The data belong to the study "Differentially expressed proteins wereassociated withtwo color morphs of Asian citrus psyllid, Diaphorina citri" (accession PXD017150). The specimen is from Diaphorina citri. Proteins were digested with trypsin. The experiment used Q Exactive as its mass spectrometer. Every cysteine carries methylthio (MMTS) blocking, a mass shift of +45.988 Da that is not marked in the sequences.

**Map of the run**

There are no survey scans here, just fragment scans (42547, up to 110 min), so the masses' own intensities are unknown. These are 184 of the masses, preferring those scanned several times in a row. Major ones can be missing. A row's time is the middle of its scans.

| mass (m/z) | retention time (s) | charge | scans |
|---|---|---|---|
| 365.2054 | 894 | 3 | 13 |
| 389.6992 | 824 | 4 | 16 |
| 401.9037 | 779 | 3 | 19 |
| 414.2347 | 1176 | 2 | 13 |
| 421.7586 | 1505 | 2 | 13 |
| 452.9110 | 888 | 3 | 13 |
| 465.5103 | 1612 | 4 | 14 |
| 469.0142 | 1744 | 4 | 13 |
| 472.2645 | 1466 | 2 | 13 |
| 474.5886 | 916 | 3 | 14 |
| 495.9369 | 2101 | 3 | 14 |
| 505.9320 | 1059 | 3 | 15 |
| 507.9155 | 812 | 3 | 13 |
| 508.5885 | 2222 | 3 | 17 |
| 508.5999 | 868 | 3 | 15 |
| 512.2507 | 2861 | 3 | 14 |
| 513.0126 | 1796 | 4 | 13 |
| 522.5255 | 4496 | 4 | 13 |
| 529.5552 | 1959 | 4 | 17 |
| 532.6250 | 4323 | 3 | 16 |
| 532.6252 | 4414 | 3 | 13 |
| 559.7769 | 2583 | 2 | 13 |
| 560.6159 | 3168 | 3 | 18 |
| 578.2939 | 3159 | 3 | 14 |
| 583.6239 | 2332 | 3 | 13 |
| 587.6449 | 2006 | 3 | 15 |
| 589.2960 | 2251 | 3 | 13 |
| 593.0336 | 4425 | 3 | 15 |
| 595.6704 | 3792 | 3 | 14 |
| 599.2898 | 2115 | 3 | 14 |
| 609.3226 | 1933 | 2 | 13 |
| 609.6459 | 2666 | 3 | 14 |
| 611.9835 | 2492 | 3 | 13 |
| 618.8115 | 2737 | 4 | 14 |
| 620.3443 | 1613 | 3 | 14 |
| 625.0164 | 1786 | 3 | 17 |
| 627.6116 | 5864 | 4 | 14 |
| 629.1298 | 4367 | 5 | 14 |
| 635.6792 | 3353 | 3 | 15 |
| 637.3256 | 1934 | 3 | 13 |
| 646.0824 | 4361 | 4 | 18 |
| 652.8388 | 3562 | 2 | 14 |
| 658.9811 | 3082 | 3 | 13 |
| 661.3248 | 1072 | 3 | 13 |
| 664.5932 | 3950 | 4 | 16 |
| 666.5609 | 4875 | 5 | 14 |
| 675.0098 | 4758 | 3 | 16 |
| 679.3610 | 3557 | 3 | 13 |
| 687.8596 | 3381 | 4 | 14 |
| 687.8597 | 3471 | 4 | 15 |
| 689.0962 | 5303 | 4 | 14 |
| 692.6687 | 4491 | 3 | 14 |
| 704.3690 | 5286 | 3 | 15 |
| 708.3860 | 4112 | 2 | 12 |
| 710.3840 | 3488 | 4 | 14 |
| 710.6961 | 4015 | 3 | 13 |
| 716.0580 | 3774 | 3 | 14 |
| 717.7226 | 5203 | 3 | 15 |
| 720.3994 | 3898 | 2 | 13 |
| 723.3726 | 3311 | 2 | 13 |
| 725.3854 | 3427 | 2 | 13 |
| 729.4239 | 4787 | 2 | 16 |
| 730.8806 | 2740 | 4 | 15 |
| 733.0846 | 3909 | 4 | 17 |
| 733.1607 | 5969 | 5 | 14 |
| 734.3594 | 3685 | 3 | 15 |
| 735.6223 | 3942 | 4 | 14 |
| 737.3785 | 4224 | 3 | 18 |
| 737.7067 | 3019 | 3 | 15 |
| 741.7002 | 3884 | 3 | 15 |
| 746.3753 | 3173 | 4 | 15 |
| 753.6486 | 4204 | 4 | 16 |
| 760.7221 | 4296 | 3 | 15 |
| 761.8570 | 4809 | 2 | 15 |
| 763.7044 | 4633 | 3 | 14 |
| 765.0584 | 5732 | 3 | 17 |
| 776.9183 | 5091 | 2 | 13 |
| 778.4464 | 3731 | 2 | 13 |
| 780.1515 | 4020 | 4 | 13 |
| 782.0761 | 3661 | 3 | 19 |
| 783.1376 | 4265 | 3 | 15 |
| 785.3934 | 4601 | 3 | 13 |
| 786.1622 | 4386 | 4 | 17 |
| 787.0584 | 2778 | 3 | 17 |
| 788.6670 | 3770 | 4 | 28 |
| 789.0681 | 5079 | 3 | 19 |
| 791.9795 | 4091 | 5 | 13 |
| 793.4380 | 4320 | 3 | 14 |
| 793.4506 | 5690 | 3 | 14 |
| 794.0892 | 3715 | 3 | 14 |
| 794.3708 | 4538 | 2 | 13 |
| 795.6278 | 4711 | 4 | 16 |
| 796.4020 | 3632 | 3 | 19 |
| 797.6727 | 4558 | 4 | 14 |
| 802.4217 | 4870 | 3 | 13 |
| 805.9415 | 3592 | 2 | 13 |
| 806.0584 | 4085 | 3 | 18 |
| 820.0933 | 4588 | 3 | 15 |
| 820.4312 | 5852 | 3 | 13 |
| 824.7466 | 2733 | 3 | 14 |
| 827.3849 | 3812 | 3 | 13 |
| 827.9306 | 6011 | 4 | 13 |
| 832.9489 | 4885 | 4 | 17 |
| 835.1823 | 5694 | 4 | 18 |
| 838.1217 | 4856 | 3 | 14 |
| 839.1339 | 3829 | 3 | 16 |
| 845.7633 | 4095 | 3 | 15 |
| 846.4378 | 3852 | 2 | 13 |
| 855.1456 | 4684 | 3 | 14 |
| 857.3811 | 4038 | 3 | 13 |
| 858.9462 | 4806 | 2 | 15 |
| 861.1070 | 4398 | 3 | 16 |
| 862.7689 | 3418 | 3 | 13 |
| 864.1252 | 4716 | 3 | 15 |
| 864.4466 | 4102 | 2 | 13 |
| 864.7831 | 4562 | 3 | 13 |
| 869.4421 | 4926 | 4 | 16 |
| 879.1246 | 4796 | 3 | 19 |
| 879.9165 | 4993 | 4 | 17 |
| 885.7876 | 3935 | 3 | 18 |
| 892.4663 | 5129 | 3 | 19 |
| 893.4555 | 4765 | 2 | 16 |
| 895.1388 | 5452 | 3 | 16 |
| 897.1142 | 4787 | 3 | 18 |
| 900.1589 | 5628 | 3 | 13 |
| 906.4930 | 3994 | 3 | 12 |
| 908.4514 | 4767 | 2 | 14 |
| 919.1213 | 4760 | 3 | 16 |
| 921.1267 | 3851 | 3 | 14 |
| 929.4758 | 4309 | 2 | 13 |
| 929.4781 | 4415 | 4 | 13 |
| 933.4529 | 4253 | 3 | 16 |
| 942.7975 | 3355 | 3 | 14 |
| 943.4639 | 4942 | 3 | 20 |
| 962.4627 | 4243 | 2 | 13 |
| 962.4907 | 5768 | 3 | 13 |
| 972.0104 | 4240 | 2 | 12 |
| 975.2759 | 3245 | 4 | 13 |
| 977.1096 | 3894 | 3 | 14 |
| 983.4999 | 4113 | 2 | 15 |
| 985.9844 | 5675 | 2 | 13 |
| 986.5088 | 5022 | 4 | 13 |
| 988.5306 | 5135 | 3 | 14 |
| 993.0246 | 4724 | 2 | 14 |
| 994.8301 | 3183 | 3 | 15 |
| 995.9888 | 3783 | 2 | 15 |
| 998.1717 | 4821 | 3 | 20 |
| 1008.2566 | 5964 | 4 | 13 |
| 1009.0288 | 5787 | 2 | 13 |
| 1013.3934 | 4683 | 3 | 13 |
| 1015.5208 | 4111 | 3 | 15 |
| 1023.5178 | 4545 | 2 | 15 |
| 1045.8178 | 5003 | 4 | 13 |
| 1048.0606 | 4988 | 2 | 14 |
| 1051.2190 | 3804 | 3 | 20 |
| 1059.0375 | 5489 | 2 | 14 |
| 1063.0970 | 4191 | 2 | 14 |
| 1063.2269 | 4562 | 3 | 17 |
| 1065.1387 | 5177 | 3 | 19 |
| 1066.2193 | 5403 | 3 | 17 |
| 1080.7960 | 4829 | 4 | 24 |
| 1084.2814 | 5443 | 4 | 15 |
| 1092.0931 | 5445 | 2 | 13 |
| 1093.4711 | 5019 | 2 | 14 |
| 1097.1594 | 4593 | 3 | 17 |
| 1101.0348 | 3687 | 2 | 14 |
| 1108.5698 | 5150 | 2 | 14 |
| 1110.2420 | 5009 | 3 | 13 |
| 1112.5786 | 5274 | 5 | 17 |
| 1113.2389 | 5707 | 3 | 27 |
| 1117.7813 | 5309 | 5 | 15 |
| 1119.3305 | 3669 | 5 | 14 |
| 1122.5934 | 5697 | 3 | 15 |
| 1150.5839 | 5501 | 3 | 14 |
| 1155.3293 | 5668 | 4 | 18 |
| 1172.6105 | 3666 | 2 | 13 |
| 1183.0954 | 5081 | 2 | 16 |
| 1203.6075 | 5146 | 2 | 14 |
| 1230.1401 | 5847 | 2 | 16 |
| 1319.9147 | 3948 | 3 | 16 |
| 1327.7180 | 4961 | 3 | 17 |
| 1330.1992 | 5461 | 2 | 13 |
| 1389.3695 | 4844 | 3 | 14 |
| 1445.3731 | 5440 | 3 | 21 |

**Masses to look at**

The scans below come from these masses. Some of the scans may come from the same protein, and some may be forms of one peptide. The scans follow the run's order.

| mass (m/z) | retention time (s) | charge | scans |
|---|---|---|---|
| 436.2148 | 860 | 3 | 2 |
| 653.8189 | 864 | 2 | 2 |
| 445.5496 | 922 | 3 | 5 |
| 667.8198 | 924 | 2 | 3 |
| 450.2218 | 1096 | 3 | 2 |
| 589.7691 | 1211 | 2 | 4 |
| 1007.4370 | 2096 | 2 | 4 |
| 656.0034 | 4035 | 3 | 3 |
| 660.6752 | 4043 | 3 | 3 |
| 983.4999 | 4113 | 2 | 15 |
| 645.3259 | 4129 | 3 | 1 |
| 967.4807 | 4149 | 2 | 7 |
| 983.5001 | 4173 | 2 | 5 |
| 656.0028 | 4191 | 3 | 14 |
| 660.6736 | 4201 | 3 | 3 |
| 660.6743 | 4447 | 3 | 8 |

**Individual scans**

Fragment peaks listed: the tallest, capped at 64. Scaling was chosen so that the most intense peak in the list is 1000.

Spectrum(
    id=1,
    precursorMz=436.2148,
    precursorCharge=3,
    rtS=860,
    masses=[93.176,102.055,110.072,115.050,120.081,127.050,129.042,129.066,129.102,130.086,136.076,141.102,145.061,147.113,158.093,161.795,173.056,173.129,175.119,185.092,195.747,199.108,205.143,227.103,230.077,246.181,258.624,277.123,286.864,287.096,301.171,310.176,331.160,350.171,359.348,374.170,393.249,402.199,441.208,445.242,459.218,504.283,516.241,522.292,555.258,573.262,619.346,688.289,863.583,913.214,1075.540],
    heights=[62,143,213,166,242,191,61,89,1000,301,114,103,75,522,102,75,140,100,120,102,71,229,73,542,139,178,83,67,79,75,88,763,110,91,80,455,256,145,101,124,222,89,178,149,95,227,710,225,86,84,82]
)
Likeliest peptide: KSDAGGGDPEFVK
Assignment confidence: very high
From: Troponin T isoform X5 (LOC103514096, A0A3Q0J3F5)
What each peak is: 147.11 is y1; 246.18 is y2; 393.25 is y3; 522.29 is y4; 619.35 is y5; 310.18 is y5 2+; 331.16 is b3; 402.20 is b4; 459.22 is b5; 516.24 is b6; 258.62 is b6 2+; 573.26 is b7; 688.29 is b8; 129.10 is y1-H2O; 130.09 is y1-NH3; 504.28 is y4-H2O; 301.17 is y5-H2O 2+; 199.11 is b2-NH3; 441.21 is b5-H2O; 115.05 is int(GG); 129.07 is int(AG); 145.06 is int(GD-CO); 173.06 is int(GD); 227.10 is int(PE); 230.08 is int(GGD); 287.10 is int(GGGD); 374.17 is int(PEF); 102.06 is immonium E; 120.08 is immonium F

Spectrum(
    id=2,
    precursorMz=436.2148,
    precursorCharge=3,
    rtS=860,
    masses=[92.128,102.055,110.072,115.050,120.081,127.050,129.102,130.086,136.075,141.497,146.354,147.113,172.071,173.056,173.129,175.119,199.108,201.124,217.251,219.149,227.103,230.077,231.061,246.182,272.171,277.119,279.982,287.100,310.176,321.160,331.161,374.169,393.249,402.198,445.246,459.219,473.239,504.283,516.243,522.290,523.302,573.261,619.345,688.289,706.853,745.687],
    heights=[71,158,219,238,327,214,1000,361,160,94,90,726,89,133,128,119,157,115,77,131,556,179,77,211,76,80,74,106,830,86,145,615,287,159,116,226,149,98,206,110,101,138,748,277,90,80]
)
Same precursor as scan 1 and at about the same time. The peaks in common include scan 1's b7, b8, y1, y2, y3, y4, y5 and y5 2+.
Likeliest peptide: KSDAGGGDPEFVK
Assignment confidence: very high
From: Troponin T isoform X5 (LOC103514096, A0A3Q0J3F5)
What each peak is: 147.11 is y1; 246.18 is y2; 393.25 is y3; 522.29 is y4; 619.35 is y5; 310.18 is y5 2+; 331.16 is b3; 402.20 is b4; 459.22 is b5; 516.24 is b6; 573.26 is b7; 688.29 is b8; 129.10 is y1-H2O; 130.09 is y1-NH3; 504.28 is y4-H2O; 199.11 is b2-NH3; 115.05 is int(GG); 172.07 is int(GGG); 173.06 is int(GD); 227.10 is int(PE); 230.08 is int(GGD); 277.12 is int(EF); 287.10 is int(GGGD); 374.17 is int(PEF); 473.24 is int(PEFV); 102.06 is immonium E; 120.08 is immonium F

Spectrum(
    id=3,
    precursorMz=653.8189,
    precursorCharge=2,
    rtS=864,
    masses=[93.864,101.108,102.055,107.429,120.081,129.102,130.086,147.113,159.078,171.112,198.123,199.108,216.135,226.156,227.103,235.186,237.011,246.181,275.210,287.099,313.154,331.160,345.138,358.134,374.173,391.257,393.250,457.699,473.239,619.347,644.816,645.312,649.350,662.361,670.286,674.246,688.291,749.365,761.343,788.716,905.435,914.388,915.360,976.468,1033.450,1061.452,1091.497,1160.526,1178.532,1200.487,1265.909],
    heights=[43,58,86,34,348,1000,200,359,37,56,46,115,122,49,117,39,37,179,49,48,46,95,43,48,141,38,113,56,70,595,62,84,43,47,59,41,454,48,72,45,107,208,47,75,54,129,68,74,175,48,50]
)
Same neutral mass as scan 1, in a different charge state and at about the same time. Recurring here: that scan's b3, b8, y1, y2, y3 and y5.
Likeliest peptide: KSDAGGGDPEFVK
Assignment confidence: very high
From: Troponin T isoform X5 (LOC103514096, A0A3Q0J3F5)
What each peak is: 147.11 is y1; 246.18 is y2; 393.25 is y3; 619.35 is y5; 905.44 is y9; 976.47 is y10; 1091.50 is y11; 1178.53 is y12; 216.14 is b2; 331.16 is b3; 688.29 is b8; 914.39 is b10; 457.70 is b10 2+; 1061.45 is b11; 1160.53 is b12; 129.10 is y1-H2O; 130.09 is y1-NH3; 198.12 is b2-H2O; 199.11 is b2-NH3; 313.15 is b3-H2O; 670.29 is b8-H2O; 101.11 is a1; 644.82 is p-H2O 2+; 645.31 is p-NH3 2+; 227.10 is int(PE); 287.10 is int(GGGD); 374.17 is int(PEF); 473.24 is int(PEFV); 102.06 is immonium E; 120.08 is immonium F

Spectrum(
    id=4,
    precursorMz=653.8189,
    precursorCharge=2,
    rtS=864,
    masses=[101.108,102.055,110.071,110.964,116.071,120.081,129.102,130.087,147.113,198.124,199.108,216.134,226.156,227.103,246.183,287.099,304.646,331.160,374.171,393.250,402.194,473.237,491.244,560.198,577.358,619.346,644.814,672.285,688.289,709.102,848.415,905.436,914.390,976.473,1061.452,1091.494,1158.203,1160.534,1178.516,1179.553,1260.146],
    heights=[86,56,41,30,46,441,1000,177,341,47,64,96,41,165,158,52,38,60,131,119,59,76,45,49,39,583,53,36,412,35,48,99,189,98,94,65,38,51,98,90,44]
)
Same precursor as scan 3 and at about the same time. The peaks in common include scan 3's b12, y1, y2, y3, y5, y9, y10 and y11.
Likeliest peptide: KSDAGGGDPEFVK
Assignment confidence: very high
From: Troponin T isoform X5 (LOC103514096, A0A3Q0J3F5)
What each peak is: 147.11 is y1; 246.18 is y2; 393.25 is y3; 619.35 is y5; 848.42 is y8; 905.44 is y9; 976.47 is y10; 1091.49 is y11; 216.13 is b2; 331.16 is b3; 402.19 is b4; 688.29 is b8; 914.39 is b10; 1061.45 is b11; 1160.53 is b12; 129.10 is y1-H2O; 130.09 is y1-NH3; 198.12 is b2-H2O; 199.11 is b2-NH3; 101.11 is a1; 644.81 is p-H2O 2+; 227.10 is int(PE); 287.10 is int(GGGD); 374.17 is int(PEF); 473.24 is int(PEFV); 102.06 is immonium E; 120.08 is immonium F

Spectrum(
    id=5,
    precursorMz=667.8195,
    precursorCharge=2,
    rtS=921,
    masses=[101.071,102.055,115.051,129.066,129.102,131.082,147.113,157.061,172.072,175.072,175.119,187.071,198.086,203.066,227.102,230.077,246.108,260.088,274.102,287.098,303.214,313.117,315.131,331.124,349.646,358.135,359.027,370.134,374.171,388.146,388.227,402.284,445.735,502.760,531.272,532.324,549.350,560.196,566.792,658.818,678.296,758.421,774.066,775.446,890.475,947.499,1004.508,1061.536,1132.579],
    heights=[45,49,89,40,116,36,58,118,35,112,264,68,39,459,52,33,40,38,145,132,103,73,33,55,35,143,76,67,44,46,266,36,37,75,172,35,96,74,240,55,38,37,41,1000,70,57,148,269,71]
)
Likeliest peptide: SDAGGGDPEFVKR
Assignment confidence: very high
From: Troponin T isoform X5 (LOC103514096, A0A3Q0J3F5)
What each peak is: 175.12 is y1; 303.21 is y2; 402.28 is y3; 549.35 is y4; 775.45 is y6; 388.23 is y6 2+; 890.48 is y7; 445.74 is y7 2+; 947.50 is y8; 1004.51 is y9; 502.76 is y9 2+; 1061.54 is y10; 531.27 is y10 2+; 1132.58 is y11; 566.79 is y11 2+; 203.07 is b2; 274.10 is b3; 331.12 is b4; 388.15 is b5; 560.20 is b7; 532.32 is y4-NH3; 758.42 is y6-NH3; 313.12 is b4-H2O; 370.13 is b5-H2O; 175.07 is a2; 246.11 is a3; 658.82 is p-H2O 2+; 101.07 is int(AG-CO); 115.05 is int(GG); 129.07 is int(AG); 172.07 is int(GGG); 187.07 is int(DA); 227.10 is int(PE); 230.08 is int(GGD); 287.10 is int(GGGD); 374.17 is int(PEF); 102.06 is immonium E

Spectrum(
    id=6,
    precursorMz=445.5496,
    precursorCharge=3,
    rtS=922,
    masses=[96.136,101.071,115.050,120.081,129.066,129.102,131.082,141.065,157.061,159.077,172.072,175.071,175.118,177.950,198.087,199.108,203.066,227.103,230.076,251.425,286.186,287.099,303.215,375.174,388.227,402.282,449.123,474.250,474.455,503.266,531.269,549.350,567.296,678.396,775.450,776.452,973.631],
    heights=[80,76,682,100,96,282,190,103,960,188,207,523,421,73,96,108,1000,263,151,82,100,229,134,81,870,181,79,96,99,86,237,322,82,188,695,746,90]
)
The same neutral mass as scan 5, in a different charge state and at about the same time. Recurring here: that scan's b2, y1, y2, y3, y4, y6, y6 2+ and y10 2+.
Likeliest peptide: SDAGGGDPEFVKR
Assignment confidence: very high
From: Troponin T isoform X5 (LOC103514096, A0A3Q0J3F5)
What each peak is: 175.12 is y1; 303.22 is y2; 402.28 is y3; 549.35 is y4; 678.40 is y5; 775.45 is y6; 388.23 is y6 2+; 474.25 is y8 2+; 531.27 is y10 2+; 203.07 is b2; 286.19 is y2-NH3; 175.07 is a2; 101.07 is int(AG-CO); 115.05 is int(GG); 129.07 is int(AG); 172.07 is int(GGG); 199.11 is int(PE-CO); 227.10 is int(PE); 230.08 is int(GGD); 287.10 is int(GGGD); 120.08 is immonium F

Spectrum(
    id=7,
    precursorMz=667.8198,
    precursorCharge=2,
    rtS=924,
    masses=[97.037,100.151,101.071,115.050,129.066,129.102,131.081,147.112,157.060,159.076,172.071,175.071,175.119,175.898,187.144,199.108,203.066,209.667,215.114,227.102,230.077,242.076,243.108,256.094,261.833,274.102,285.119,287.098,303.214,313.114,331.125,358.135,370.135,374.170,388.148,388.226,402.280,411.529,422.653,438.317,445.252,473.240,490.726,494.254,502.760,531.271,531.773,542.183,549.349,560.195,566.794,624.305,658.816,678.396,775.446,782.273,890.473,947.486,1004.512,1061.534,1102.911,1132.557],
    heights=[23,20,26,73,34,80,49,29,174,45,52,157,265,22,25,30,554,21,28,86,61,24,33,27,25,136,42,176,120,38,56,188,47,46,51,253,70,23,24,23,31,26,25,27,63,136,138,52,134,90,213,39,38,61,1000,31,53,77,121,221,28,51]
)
The same precursor as scan 5 and at about the same time. The peaks in common include that scan's y6 2+, y7, y8, y9, y9 2+, y10, y10 2+ and y11 2+.
Likeliest peptide: SDAGGGDPEFVKR
Assignment confidence: very high
From: Troponin T isoform X5 (LOC103514096, A0A3Q0J3F5)
What each peak is: 175.12 is y1; 303.21 is y2; 402.28 is y3; 549.35 is y4; 678.40 is y5; 775.45 is y6; 388.23 is y6 2+; 890.47 is y7; 947.49 is y8; 1004.51 is y9; 502.76 is y9 2+; 1061.53 is y10; 531.27 is y10 2+; 566.79 is y11 2+; 624.31 is y12 2+; 203.07 is b2; 274.10 is b3; 331.13 is b4; 388.15 is b5; 560.20 is b7; 494.25 is y9-NH3 2+; 256.09 is b3-H2O; 313.11 is b4-H2O; 370.14 is b5-H2O; 542.18 is b7-H2O; 175.07 is a2; 658.82 is p-H2O 2+; 101.07 is int(AG-CO); 115.05 is int(GG); 129.07 is int(AG); 172.07 is int(GGG); 199.11 is int(PE-CO); 227.10 is int(PE); 230.08 is int(GGD); 243.11 is int(AGGG); 287.10 is int(GGGD); 374.17 is int(PEF); 473.24 is int(PEFV); 531.77 is y10 2+ isotope

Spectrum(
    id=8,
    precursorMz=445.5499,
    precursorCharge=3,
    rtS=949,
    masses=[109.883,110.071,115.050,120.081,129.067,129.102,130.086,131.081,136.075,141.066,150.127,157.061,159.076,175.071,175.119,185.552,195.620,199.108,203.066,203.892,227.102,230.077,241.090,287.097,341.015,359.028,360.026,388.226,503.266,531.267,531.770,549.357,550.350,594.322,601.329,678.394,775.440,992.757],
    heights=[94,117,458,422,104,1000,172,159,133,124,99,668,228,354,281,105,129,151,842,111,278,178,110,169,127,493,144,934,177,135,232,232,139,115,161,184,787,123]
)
Same precursor as scan 6 and at about the same time. Recurring here: that scan's b2, y1, y4, y5, y6, y6 2+ and y10 2+.
Likeliest peptide: SDAGGGDPEFVKR
Assignment confidence: very high
From: Troponin T isoform X5 (LOC103514096, A0A3Q0J3F5)
What each peak is: 175.12 is y1; 549.36 is y4; 678.39 is y5; 775.44 is y6; 388.23 is y6 2+; 531.27 is y10 2+; 203.07 is b2; 175.07 is a2; 230.08 is int(GGD); 287.10 is int(GGGD); 120.08 is immonium F

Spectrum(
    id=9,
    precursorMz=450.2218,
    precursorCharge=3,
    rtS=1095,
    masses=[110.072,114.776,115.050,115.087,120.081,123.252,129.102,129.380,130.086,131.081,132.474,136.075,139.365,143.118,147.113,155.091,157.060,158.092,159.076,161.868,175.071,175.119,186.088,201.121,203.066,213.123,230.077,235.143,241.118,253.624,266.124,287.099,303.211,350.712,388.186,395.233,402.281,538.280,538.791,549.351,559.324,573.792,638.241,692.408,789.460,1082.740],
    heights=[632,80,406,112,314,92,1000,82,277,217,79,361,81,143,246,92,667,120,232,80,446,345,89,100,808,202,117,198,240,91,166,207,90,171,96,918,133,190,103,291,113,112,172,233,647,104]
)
Relative to scan 8, the neutral mass is about 14.02 Da heavier. Shared peaks include that scan's b2, y1 and y4. Shifted by that mass, divided by the ion's charge: that scan's y5 to 692.41, y6 to 789.46, y6 2+ to 395.23, y10 2+ to 538.28.
Likeliest peptide: SDAGGGDPE(+14.02)FVKR
Assignment confidence: high
From: Troponin T isoform X5 (LOC103514096, A0A3Q0J3F5)
What each peak is: 175.12 is y1; 303.21 is y2; 402.28 is y3; 549.35 is y4; 692.41 is y5; 789.46 is y6; 395.23 is y6 2+; 538.28 is y10 2+; 573.79 is y11 2+; 203.07 is b2; 158.09 is y1-NH3; 175.07 is a2; 186.09 is int(AGG); 230.08 is int(GGD); 287.10 is int(GGGD); 388.19 is int(PE(+14.02)F); 120.08 is immonium F

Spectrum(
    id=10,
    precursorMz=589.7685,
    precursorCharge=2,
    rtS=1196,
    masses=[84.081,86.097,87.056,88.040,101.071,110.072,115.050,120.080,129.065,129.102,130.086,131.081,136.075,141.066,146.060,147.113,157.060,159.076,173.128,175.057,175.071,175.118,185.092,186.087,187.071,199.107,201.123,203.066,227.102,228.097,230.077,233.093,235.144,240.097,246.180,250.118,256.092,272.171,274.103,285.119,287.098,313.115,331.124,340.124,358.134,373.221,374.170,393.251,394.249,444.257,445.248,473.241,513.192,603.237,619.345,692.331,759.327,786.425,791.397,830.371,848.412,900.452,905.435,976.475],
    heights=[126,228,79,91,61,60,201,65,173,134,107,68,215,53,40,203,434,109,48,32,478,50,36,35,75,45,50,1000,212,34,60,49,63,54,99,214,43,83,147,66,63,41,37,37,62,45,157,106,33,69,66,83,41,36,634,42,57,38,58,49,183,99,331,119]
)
Compared with scan 1, this peptide measures about 128.10 Da lighter. Recurring here: that scan's y1, y2, y3 and y5. Moved by the same mass: scan 1's b3 to 203.07 (b2 here), b4 to 274.10 (b3 here), b5 to 331.12 (b4 here).
Likeliest peptide: SDAGGGDPEFVK
Assignment confidence: very high
From: Troponin T isoform X5 (LOC103514096, A0A3Q0J3F5)
What each peak is: 147.11 is y1; 246.18 is y2; 393.25 is y3; 619.35 is y5; 791.40 is y7; 848.41 is y8; 905.44 is y9; 976.48 is y10; 203.07 is b2; 274.10 is b3; 331.12 is b4; 129.10 is y1-H2O; 130.09 is y1-NH3; 256.09 is b3-H2O; 313.12 is b4-H2O; 175.07 is a2; 87.06 is int(GG-CO); 101.07 is int(AG-CO); 115.05 is int(GG); 129.07 is int(AG); 159.08 is int(DA-CO); 186.09 is int(AGG); 187.07 is int(DA); 199.11 is int(PE-CO); 227.10 is int(PE); 230.08 is int(GGD); 287.10 is int(GGGD); 374.17 is int(PEF); 473.24 is int(PEFV); 84.08 is immonium K-NH3; 88.04 is immonium D; 120.08 is immonium F

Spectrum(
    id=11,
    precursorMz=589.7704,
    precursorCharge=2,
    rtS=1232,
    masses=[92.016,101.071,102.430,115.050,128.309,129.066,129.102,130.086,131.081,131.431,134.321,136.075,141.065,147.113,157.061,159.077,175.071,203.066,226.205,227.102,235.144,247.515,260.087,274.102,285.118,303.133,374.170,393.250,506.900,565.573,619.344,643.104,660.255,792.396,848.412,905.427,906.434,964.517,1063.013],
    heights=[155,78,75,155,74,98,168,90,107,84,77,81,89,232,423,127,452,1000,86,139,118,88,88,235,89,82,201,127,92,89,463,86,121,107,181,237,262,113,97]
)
Same precursor as scan 10. The peaks in common include scan 10's b2, b3, y1, y3, y5, y8 and y9.
Likeliest peptide: SDAGGGDPEFVK
Assignment confidence: very high
From: Troponin T isoform X5 (LOC103514096, A0A3Q0J3F5)
What each peak is: 147.11 is y1; 393.25 is y3; 619.34 is y5; 848.41 is y8; 905.43 is y9; 203.07 is b2; 274.10 is b3; 129.10 is y1-H2O; 130.09 is y1-NH3; 175.07 is a2; 101.07 is int(AG-CO); 115.05 is int(GG); 129.07 is int(AG); 227.10 is int(PE); 374.17 is int(PEF); 906.43 is y9 isotope

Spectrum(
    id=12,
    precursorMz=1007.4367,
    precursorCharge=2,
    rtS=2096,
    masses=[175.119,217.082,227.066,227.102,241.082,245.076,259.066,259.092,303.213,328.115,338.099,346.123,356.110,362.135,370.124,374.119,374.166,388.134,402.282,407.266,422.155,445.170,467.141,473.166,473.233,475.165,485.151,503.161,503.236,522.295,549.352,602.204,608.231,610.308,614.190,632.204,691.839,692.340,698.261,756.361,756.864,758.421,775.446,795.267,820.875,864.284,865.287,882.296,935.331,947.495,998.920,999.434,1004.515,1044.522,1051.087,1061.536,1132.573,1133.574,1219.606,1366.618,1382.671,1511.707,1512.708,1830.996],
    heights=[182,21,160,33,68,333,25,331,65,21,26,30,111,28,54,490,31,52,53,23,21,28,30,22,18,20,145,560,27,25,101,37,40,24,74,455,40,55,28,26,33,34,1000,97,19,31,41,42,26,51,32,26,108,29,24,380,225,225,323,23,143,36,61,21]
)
Likeliest peptide: (+42.01)-SDEEEYSAGGGDPEFVKR
Assignment confidence: very high
From: a variant or close relative of Troponin T isoform X5 (LOC103514096, A0A3Q0J3F5)
What each peak is: 175.12 is y1; 303.21 is y2; 402.28 is y3; 549.35 is y4; 775.45 is y6; 947.50 is y8; 1004.52 is y9; 1061.54 is y10; 1132.57 is y11; 1219.61 is y12; 610.31 is y12 2+; 1382.67 is y13; 691.84 is y13 2+; 1511.71 is y14; 756.36 is y14 2+; 820.88 is y15 2+; 245.08 is b2; 374.12 is b3; 503.16 is b4; 632.20 is b5; 795.27 is b6; 882.30 is b7; 758.42 is y6-NH3; 227.07 is b2-H2O; 356.11 is b3-H2O; 485.15 is b4-H2O; 614.19 is b5-H2O; 864.28 is b7-H2O; 935.33 is b8-H2O; 217.08 is a2; 346.12 is a3; 475.17 is a4; 998.92 is p-NH3 2+; 227.10 is int(PE); 241.08 is int(EE-H2O); 259.09 is int(EE); 370.12 is int(EEE-H2O); 388.13 is int(EEE); 422.16 is int(EEY); 692.34 is y13 2+ isotope; 756.86 is y14 2+ isotope; 1133.57 is y11 isotope; 1512.71 is y14 isotope

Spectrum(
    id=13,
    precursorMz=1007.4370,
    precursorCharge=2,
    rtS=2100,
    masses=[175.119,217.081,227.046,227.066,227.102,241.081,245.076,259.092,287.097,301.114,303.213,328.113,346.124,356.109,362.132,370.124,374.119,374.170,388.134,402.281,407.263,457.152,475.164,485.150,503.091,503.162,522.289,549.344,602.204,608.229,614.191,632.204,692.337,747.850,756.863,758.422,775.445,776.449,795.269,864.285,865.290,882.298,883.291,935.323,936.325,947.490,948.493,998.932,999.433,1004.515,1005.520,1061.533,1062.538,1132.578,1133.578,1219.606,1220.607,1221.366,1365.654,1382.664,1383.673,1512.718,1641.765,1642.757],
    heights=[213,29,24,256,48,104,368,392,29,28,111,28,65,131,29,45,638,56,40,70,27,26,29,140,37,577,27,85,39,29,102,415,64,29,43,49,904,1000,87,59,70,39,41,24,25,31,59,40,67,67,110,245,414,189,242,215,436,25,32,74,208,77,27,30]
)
The same precursor as scan 12 and at about the same time. Shared peaks include that scan's y4, y6, y8, y9, y10, y11, y12 and y13.
Likeliest peptide: (+42.01)-SDEEEYSAGGGDPEFVKR
Assignment confidence: very high
From: a variant or close relative of Troponin T isoform X5 (LOC103514096, A0A3Q0J3F5)
What each peak is: 175.12 is y1; 303.21 is y2; 402.28 is y3; 549.34 is y4; 775.45 is y6; 947.49 is y8; 1004.52 is y9; 1061.53 is y10; 1132.58 is y11; 1219.61 is y12; 1382.66 is y13; 245.08 is b2; 374.12 is b3; 503.16 is b4; 632.20 is b5; 795.27 is b6; 882.30 is b7; 758.42 is y6-NH3; 747.85 is y14-NH3 2+; 227.07 is b2-H2O; 356.11 is b3-H2O; 485.15 is b4-H2O; 614.19 is b5-H2O; 864.29 is b7-H2O; 935.32 is b8-H2O; 217.08 is a2; 346.12 is a3; 475.16 is a4; 227.10 is int(PE); 241.08 is int(EE-H2O); 259.09 is int(EE); 287.10 is int(GGGD); 370.12 is int(EEE-H2O); 374.17 is int(PEF); 388.13 is int(EEE); 936.33 is b8-H2O isotope; 1133.58 is y11 isotope

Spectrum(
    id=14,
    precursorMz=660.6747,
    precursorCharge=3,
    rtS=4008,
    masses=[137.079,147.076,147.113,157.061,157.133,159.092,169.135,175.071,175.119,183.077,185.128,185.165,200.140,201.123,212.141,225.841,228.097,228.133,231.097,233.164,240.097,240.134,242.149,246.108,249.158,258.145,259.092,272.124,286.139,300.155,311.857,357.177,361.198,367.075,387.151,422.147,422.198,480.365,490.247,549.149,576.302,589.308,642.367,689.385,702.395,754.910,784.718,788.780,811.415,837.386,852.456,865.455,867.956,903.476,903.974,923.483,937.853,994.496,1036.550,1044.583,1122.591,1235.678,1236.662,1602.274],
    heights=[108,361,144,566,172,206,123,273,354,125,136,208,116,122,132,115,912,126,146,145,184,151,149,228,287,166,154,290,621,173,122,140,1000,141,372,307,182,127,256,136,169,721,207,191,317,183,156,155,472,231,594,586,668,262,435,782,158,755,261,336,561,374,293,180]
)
Likeliest peptide: no confident match

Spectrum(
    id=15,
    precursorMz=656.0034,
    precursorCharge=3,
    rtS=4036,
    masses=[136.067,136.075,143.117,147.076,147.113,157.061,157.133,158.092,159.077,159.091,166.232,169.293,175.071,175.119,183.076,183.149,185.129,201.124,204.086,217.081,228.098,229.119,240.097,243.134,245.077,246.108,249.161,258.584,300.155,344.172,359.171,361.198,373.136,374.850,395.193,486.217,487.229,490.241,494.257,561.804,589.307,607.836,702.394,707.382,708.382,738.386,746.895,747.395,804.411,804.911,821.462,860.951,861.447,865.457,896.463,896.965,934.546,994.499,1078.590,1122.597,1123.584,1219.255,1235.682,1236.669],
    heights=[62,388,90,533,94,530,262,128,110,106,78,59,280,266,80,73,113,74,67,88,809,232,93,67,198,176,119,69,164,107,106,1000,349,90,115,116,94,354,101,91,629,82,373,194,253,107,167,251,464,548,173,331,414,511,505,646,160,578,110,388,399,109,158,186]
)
Likeliest peptide: SSALDEQLKEYIVEWR
Assignment confidence: very high
From: Troponin T isoform X5 (LOC103514096, A0A3Q0J3F5)
What each peak is: 175.12 is y1; 361.20 is y2; 490.24 is y3; 589.31 is y4; 702.39 is y5; 865.46 is y6; 994.50 is y7; 1122.60 is y8; 561.80 is y8 2+; 1235.68 is y9; 746.90 is y11 2+; 804.41 is y12 2+; 860.95 is y13 2+; 896.46 is y14 2+; 175.07 is b2; 246.11 is b3; 158.09 is y1-NH3; 344.17 is y2-NH3; 738.39 is y11-NH3 2+; 157.06 is b2-H2O; 228.10 is b3-H2O; 147.08 is a2; 157.13 is int(AL-CO); 159.08 is int(SA); 185.13 is int(AL); 201.12 is int(LD-CO); 217.08 is int(DE-CO); 229.12 is int(LD); 245.08 is int(DE); 300.16 is int(ALD); 373.14 is int(DEQ); 486.22 is int(LDEQ); 136.08 is immonium Y; 159.09 is immonium W; 747.40 is y11 2+ isotope; 804.91 is y12 2+ isotope; 861.45 is y13 2+ isotope; 896.97 is y14 2+ isotope

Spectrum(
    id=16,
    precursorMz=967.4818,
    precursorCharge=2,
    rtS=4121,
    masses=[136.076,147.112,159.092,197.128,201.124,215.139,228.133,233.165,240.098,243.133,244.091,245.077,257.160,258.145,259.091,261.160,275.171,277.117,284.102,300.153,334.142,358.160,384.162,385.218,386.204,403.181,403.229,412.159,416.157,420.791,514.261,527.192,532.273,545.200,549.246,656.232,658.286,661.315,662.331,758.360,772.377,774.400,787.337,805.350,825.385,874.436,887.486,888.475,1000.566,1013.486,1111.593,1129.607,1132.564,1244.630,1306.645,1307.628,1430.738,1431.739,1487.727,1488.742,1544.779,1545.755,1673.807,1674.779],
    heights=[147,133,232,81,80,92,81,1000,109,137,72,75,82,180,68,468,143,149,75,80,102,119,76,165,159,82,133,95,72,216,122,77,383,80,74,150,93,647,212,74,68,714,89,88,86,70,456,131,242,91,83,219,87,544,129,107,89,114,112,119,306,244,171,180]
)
Likeliest peptide: LFEGGWDELILEEQQK
Assignment confidence: very high
From: a variant or close relative of Troponin T isoform X5 (LOC103514096, A0A3Q0J3F5)
What each peak is: 147.11 is y1; 275.17 is y2; 403.23 is y3; 532.27 is y4; 661.32 is y5; 774.40 is y6; 887.49 is y7; 1000.57 is y8; 1129.61 is y9; 1244.63 is y10; 1487.73 is y12; 1673.81 is y14; 261.16 is b2; 805.35 is b7; 257.16 is y2-H2O; 258.15 is y2-NH3; 385.22 is y3-H2O; 386.20 is y3-NH3; 514.26 is y4-H2O; 1111.59 is y9-H2O; 787.34 is b7-H2O; 233.17 is a2; 215.14 is int(EL-CO); 243.13 is int(EL); 244.09 is int(EGG); 245.08 is int(DE); 259.09 is int(EE); 277.12 is int(FE); 334.14 is int(FEG); 358.16 is int(DEL); 416.16 is int(GGWD); 159.09 is immonium W; 1488.74 is y12 isotope

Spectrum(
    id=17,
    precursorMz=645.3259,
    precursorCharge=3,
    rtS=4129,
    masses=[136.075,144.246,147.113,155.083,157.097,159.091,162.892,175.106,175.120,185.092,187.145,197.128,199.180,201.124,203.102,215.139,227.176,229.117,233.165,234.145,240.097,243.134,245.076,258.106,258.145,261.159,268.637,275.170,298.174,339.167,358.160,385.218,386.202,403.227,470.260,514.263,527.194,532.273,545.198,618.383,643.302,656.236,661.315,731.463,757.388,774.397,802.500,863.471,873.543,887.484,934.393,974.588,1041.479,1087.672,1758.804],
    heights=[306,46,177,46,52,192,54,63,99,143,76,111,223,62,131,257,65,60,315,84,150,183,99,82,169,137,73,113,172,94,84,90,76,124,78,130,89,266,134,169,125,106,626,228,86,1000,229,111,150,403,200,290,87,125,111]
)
Same neutral mass as scan 16, at another charge and at about the same time. The peaks in common include that scan's b2, y1, y2, y3, y4, y5, y6 and y7.
Likeliest peptide: LFEGGWDELILEEQQK
Assignment confidence: very high
From: a variant or close relative of Troponin T isoform X5 (LOC103514096, A0A3Q0J3F5)
What each peak is: 147.11 is y1; 275.17 is y2; 403.23 is y3; 532.27 is y4; 661.32 is y5; 774.40 is y6; 887.48 is y7; 261.16 is b2; 934.39 is b8; 258.15 is y2-NH3; 385.22 is y3-H2O; 386.20 is y3-NH3; 514.26 is y4-H2O; 643.30 is y5-H2O; 233.17 is a2; 199.18 is int(LI-CO); 215.14 is int(EL-CO); 227.18 is int(LI); 240.10 is int(EQ-H2O); 243.13 is int(EL); 245.08 is int(DE); 258.11 is int(EQ); 358.16 is int(DEL); 159.09 is immonium W

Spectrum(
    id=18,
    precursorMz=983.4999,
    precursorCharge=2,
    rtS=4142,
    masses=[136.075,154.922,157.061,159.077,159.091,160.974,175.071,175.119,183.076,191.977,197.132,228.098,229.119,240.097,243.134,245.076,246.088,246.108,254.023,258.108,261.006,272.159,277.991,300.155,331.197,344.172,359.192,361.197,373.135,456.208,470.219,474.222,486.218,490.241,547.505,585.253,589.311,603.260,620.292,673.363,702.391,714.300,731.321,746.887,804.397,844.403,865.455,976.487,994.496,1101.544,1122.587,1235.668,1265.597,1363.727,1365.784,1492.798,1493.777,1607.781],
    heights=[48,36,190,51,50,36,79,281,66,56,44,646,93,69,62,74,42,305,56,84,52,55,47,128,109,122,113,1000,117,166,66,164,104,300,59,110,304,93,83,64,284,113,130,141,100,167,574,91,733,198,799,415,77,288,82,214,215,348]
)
The same neutral mass as scan 15, in a different charge state, but 2 min later. The peaks in common include scan 15's y4, y5, y6, y7, y8, y9, y11 2+ and y12 2+.
Likeliest peptide: SSALDEQLKEYIVEWR
Assignment confidence: very high
From: Troponin T isoform X5 (LOC103514096, A0A3Q0J3F5)
What each peak is: 175.12 is y1; 361.20 is y2; 490.24 is y3; 589.31 is y4; 702.39 is y5; 865.46 is y6; 994.50 is y7; 1122.59 is y8; 1235.67 is y9; 1363.73 is y10; 1492.80 is y11; 746.89 is y11 2+; 1607.78 is y12; 804.40 is y12 2+; 175.07 is b2; 246.11 is b3; 359.19 is b4; 474.22 is b5; 603.26 is b6; 731.32 is b7; 844.40 is b8; 1101.54 is b10; 344.17 is y2-NH3; 976.49 is y7-H2O; 673.36 is y10-H2O 2+; 157.06 is b2-H2O; 228.10 is b3-H2O; 456.21 is b5-H2O; 585.25 is b6-H2O; 714.30 is b7-NH3; 331.20 is a4; 159.08 is int(SA); 229.12 is int(LD); 240.10 is int(EQ-H2O); 245.08 is int(DE); 258.11 is int(EQ); 272.16 is int(SAL); 300.16 is int(ALD); 373.14 is int(DEQ); 486.22 is int(LDEQ); 136.08 is immonium Y; 159.09 is immonium W

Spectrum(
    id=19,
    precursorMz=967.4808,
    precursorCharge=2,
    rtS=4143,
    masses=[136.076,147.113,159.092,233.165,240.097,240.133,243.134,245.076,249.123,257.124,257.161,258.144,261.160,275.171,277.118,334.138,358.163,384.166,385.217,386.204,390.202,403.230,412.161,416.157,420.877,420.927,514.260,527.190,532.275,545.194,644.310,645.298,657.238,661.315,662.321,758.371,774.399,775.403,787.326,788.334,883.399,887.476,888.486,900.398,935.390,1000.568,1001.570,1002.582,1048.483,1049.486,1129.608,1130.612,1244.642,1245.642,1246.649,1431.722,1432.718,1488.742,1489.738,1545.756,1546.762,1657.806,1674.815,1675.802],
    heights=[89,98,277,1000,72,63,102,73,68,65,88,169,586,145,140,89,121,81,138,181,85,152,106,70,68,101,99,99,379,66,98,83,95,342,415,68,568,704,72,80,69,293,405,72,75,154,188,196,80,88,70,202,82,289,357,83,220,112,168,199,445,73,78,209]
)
Same precursor as scan 16 and at about the same time. Recurring here: scan 16's y3, y4, y5, y6, y7, y8, y9 and y10.
Likeliest peptide: LFEGGWDELILEEQQK
Assignment confidence: very high
From: a variant or close relative of Troponin T isoform X5 (LOC103514096, A0A3Q0J3F5)
What each peak is: 147.11 is y1; 275.17 is y2; 403.23 is y3; 532.28 is y4; 661.32 is y5; 774.40 is y6; 887.48 is y7; 1000.57 is y8; 1129.61 is y9; 1244.64 is y10; 261.16 is b2; 390.20 is b3; 257.16 is y2-H2O; 258.14 is y2-NH3; 385.22 is y3-H2O; 386.20 is y3-NH3; 514.26 is y4-H2O; 233.17 is a2; 243.13 is int(EL); 245.08 is int(DE); 249.12 is int(FE-CO); 257.12 is int(QQ); 277.12 is int(FE); 334.14 is int(FEG); 358.16 is int(DEL); 416.16 is int(GGWD); 159.09 is immonium W; 1001.57 is y8 isotope; 1002.58 is y8 2nd isotope

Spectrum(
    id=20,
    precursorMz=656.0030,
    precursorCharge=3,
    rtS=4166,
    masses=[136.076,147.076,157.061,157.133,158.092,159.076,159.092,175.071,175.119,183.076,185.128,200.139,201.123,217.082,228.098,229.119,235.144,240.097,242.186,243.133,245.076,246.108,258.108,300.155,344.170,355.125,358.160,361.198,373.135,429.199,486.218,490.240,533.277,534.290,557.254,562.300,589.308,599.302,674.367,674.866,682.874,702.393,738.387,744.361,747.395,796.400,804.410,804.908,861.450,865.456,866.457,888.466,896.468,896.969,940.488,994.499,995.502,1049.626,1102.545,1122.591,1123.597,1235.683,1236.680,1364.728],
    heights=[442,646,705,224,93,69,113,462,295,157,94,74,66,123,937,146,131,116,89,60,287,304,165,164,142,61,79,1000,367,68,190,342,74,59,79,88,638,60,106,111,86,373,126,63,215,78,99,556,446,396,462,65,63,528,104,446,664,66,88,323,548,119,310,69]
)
The same precursor as scan 15, but 2 min later. The peaks in common include scan 15's y4, y5, y6, y7, y8, y9, y12 2+ and y14 2+.
Likeliest peptide: SSALDEQLKEYIVEWR
Assignment confidence: very high
From: Troponin T isoform X5 (LOC103514096, A0A3Q0J3F5)
What each peak is: 175.12 is y1; 361.20 is y2; 490.24 is y3; 589.31 is y4; 702.39 is y5; 865.46 is y6; 994.50 is y7; 1122.59 is y8; 1235.68 is y9; 804.41 is y12 2+; 896.47 is y14 2+; 175.07 is b2; 246.11 is b3; 158.09 is y1-NH3; 344.17 is y2-NH3; 157.06 is b2-H2O; 228.10 is b3-H2O; 147.08 is a2; 157.13 is int(AL-CO); 159.08 is int(SA); 185.13 is int(AL); 201.12 is int(LD-CO); 217.08 is int(DE-CO); 229.12 is int(LD); 240.10 is int(EQ-H2O); 242.19 is int(LK); 245.08 is int(DE); 258.11 is int(EQ); 300.16 is int(ALD); 355.13 is int(DEQ-H2O); 358.16 is int(LDE); 373.14 is int(DEQ); 429.20 is int(ALDE); 486.22 is int(LDEQ); 534.29 is int(LKEY); 136.08 is immonium Y; 159.09 is immonium W

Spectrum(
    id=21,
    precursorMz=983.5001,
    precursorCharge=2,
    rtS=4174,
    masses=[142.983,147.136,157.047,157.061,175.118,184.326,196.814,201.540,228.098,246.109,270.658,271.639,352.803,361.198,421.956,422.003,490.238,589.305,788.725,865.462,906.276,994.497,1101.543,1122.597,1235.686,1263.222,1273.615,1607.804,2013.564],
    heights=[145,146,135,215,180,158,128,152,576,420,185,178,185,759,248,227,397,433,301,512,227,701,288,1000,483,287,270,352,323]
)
Same precursor as scan 18. Shared peaks include scan 18's y2, y3, y4, y6, y7, y8, y9 and y12.
Likeliest peptide: SSALDEQLKEYIVEWR
Assignment confidence: very high
From: Troponin T isoform X5 (LOC103514096, A0A3Q0J3F5)
What each peak is: 175.12 is y1; 361.20 is y2; 490.24 is y3; 589.31 is y4; 865.46 is y6; 994.50 is y7; 1122.60 is y8; 1235.69 is y9; 1607.80 is y12; 246.11 is b3; 1101.54 is b10; 157.06 is b2-H2O; 228.10 is b3-H2O

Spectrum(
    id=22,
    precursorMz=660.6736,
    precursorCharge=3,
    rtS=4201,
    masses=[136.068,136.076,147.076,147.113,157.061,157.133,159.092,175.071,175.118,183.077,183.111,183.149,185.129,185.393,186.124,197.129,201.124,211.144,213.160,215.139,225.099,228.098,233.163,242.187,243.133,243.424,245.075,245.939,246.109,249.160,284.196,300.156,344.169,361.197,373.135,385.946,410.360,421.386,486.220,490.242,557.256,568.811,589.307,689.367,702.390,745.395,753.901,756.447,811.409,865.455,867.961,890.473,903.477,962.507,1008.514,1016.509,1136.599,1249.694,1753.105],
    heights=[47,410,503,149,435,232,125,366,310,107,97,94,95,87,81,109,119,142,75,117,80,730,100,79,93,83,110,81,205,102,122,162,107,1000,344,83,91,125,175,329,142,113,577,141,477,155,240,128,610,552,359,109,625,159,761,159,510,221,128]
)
Against scan 15, the neutral mass is about 14.01 Da heavier. The peaks in common include that scan's b2, b3, y1, y2, y3, y4, y5 and y6. Shifted by that mass, divided by the ion's charge: scan 15's y7 to 1008.51, y8 to 1136.60, y8 2+ to 568.81, y9 to 1249.69, y11 2+ to 753.90.
Likeliest peptide: SSALDEQLKE(+14.02)YIVEWR
Assignment confidence: high
From: Troponin T isoform X5 (LOC103514096, A0A3Q0J3F5)
What each peak is: 175.12 is y1; 361.20 is y2; 490.24 is y3; 589.31 is y4; 702.39 is y5; 865.46 is y6; 1008.51 is y7; 1136.60 is y8; 568.81 is y8 2+; 1249.69 is y9; 689.37 is y10 2+; 753.90 is y11 2+; 811.41 is y12 2+; 867.96 is y13 2+; 903.48 is y14 2+; 175.07 is b2; 246.11 is b3; 344.17 is y2-NH3; 745.40 is y11-NH3 2+; 157.06 is b2-H2O; 228.10 is b3-H2O; 147.08 is a2; 157.13 is int(AL-CO); 185.13 is int(AL); 213.16 is int(IV); 242.19 is int(LK); 245.08 is int(DE); 300.16 is int(ALD); 373.14 is int(DEQ); 486.22 is int(LDEQ); 136.08 is immonium Y; 159.09 is immonium W

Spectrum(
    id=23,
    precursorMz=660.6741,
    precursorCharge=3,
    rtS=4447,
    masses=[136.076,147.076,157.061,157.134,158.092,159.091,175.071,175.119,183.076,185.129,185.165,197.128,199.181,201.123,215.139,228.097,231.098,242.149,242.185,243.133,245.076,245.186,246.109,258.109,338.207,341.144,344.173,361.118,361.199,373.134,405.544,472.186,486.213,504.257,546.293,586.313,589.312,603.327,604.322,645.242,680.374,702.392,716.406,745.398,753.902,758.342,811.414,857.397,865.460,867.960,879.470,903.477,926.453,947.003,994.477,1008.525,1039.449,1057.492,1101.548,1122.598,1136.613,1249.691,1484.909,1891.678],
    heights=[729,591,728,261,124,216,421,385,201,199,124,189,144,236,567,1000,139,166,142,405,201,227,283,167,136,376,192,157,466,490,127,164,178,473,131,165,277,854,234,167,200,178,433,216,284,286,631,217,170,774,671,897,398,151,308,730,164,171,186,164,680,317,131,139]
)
Same precursor as scan 22, but 4 min later. A modification may sit on another residue here, which would move the fragments between the two sites. The peaks in common include scan 22's y2, y7, y8, y9, y11 2+, y12 2+, y13 2+ and y14 2+.
Likeliest peptide: SSALDEQLKEYIVE(+14.02)WR
Assignment confidence: high
From: Troponin T isoform X5 (LOC103514096, A0A3Q0J3F5)
What each peak is: 175.12 is y1; 361.20 is y2; 504.26 is y3; 603.33 is y4; 716.41 is y5; 879.47 is y6; 1008.53 is y7; 1136.61 is y8; 1249.69 is y9; 753.90 is y11 2+; 811.41 is y12 2+; 867.96 is y13 2+; 903.48 is y14 2+; 947.00 is y15 2+; 175.07 is b2; 246.11 is b3; 1101.55 is b10; 158.09 is y1-NH3; 344.17 is y2-NH3; 680.37 is y10-H2O 2+; 745.40 is y11-NH3 2+; 157.06 is b2-H2O; 228.10 is b3-H2O; 147.08 is a2; 157.13 is int(AL-CO); 185.13 is int(AL); 215.14 is int(VE(+14.02)-CO); 242.15 is int(QL); 242.19 is int(LK); 243.13 is int(VE(+14.02)); 245.08 is int(DE); 258.11 is int(EQ); 373.13 is int(DEQ); 136.08 is immonium Y; 159.09 is immonium W

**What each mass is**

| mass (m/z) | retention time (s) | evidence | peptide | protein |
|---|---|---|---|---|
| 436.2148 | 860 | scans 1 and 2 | KSDAGGGDPEFVK | Troponin T isoform X5 (A0A3Q0J3F5) |
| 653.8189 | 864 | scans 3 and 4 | KSDAGGGDPEFVK | Troponin T isoform X5 (A0A3Q0J3F5) |
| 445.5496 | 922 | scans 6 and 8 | SDAGGGDPEFVKR | Troponin T isoform X5 (A0A3Q0J3F5) |
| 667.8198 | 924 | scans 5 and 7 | SDAGGGDPEFVKR | Troponin T isoform X5 (A0A3Q0J3F5) |
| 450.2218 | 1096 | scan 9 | SDAGGGDPE(+14.02)FVKR | Troponin T isoform X5 (A0A3Q0J3F5) |
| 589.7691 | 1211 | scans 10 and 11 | SDAGGGDPEFVK | Troponin T isoform X5 (A0A3Q0J3F5) |
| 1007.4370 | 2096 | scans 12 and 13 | (+42.01)-SDEEEYSAGGGDPEFVKR | a variant or close relative of Troponin T isoform X5 (A0A3Q0J3F5) |
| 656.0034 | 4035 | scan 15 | SSALDEQLKEYIVEWR | Troponin T isoform X5 (A0A3Q0J3F5) |
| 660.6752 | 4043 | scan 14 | no label | - |
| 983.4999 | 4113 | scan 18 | SSALDEQLKEYIVEWR | Troponin T isoform X5 (A0A3Q0J3F5) |
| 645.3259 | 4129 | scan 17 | LFEGGWDELILEEQQK | a variant or close relative of Troponin T isoform X5 (A0A3Q0J3F5) |
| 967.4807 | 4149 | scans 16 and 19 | LFEGGWDELILEEQQK | a variant or close relative of Troponin T isoform X5 (A0A3Q0J3F5) |
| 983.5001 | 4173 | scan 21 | SSALDEQLKEYIVEWR | Troponin T isoform X5 (A0A3Q0J3F5) |
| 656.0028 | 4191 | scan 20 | SSALDEQLKEYIVEWR | Troponin T isoform X5 (A0A3Q0J3F5) |
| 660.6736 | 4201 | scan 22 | SSALDEQLKE(+14.02)YIVEWR | Troponin T isoform X5 (A0A3Q0J3F5) |
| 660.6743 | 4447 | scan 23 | SSALDEQLKEYIVE(+14.02)WR | Troponin T isoform X5 (A0A3Q0J3F5) |

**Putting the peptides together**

- Scans 1, 2, 3, 4, 5, 6, 7, 8, 9, 10, 11, 12, 13, 15, 16, 17, 18, 19, 20, 21, 22 and 23: 6 peptides of Troponin T isoform X5 (LOC103514096, A0A3Q0J3F5) or of its close relatives.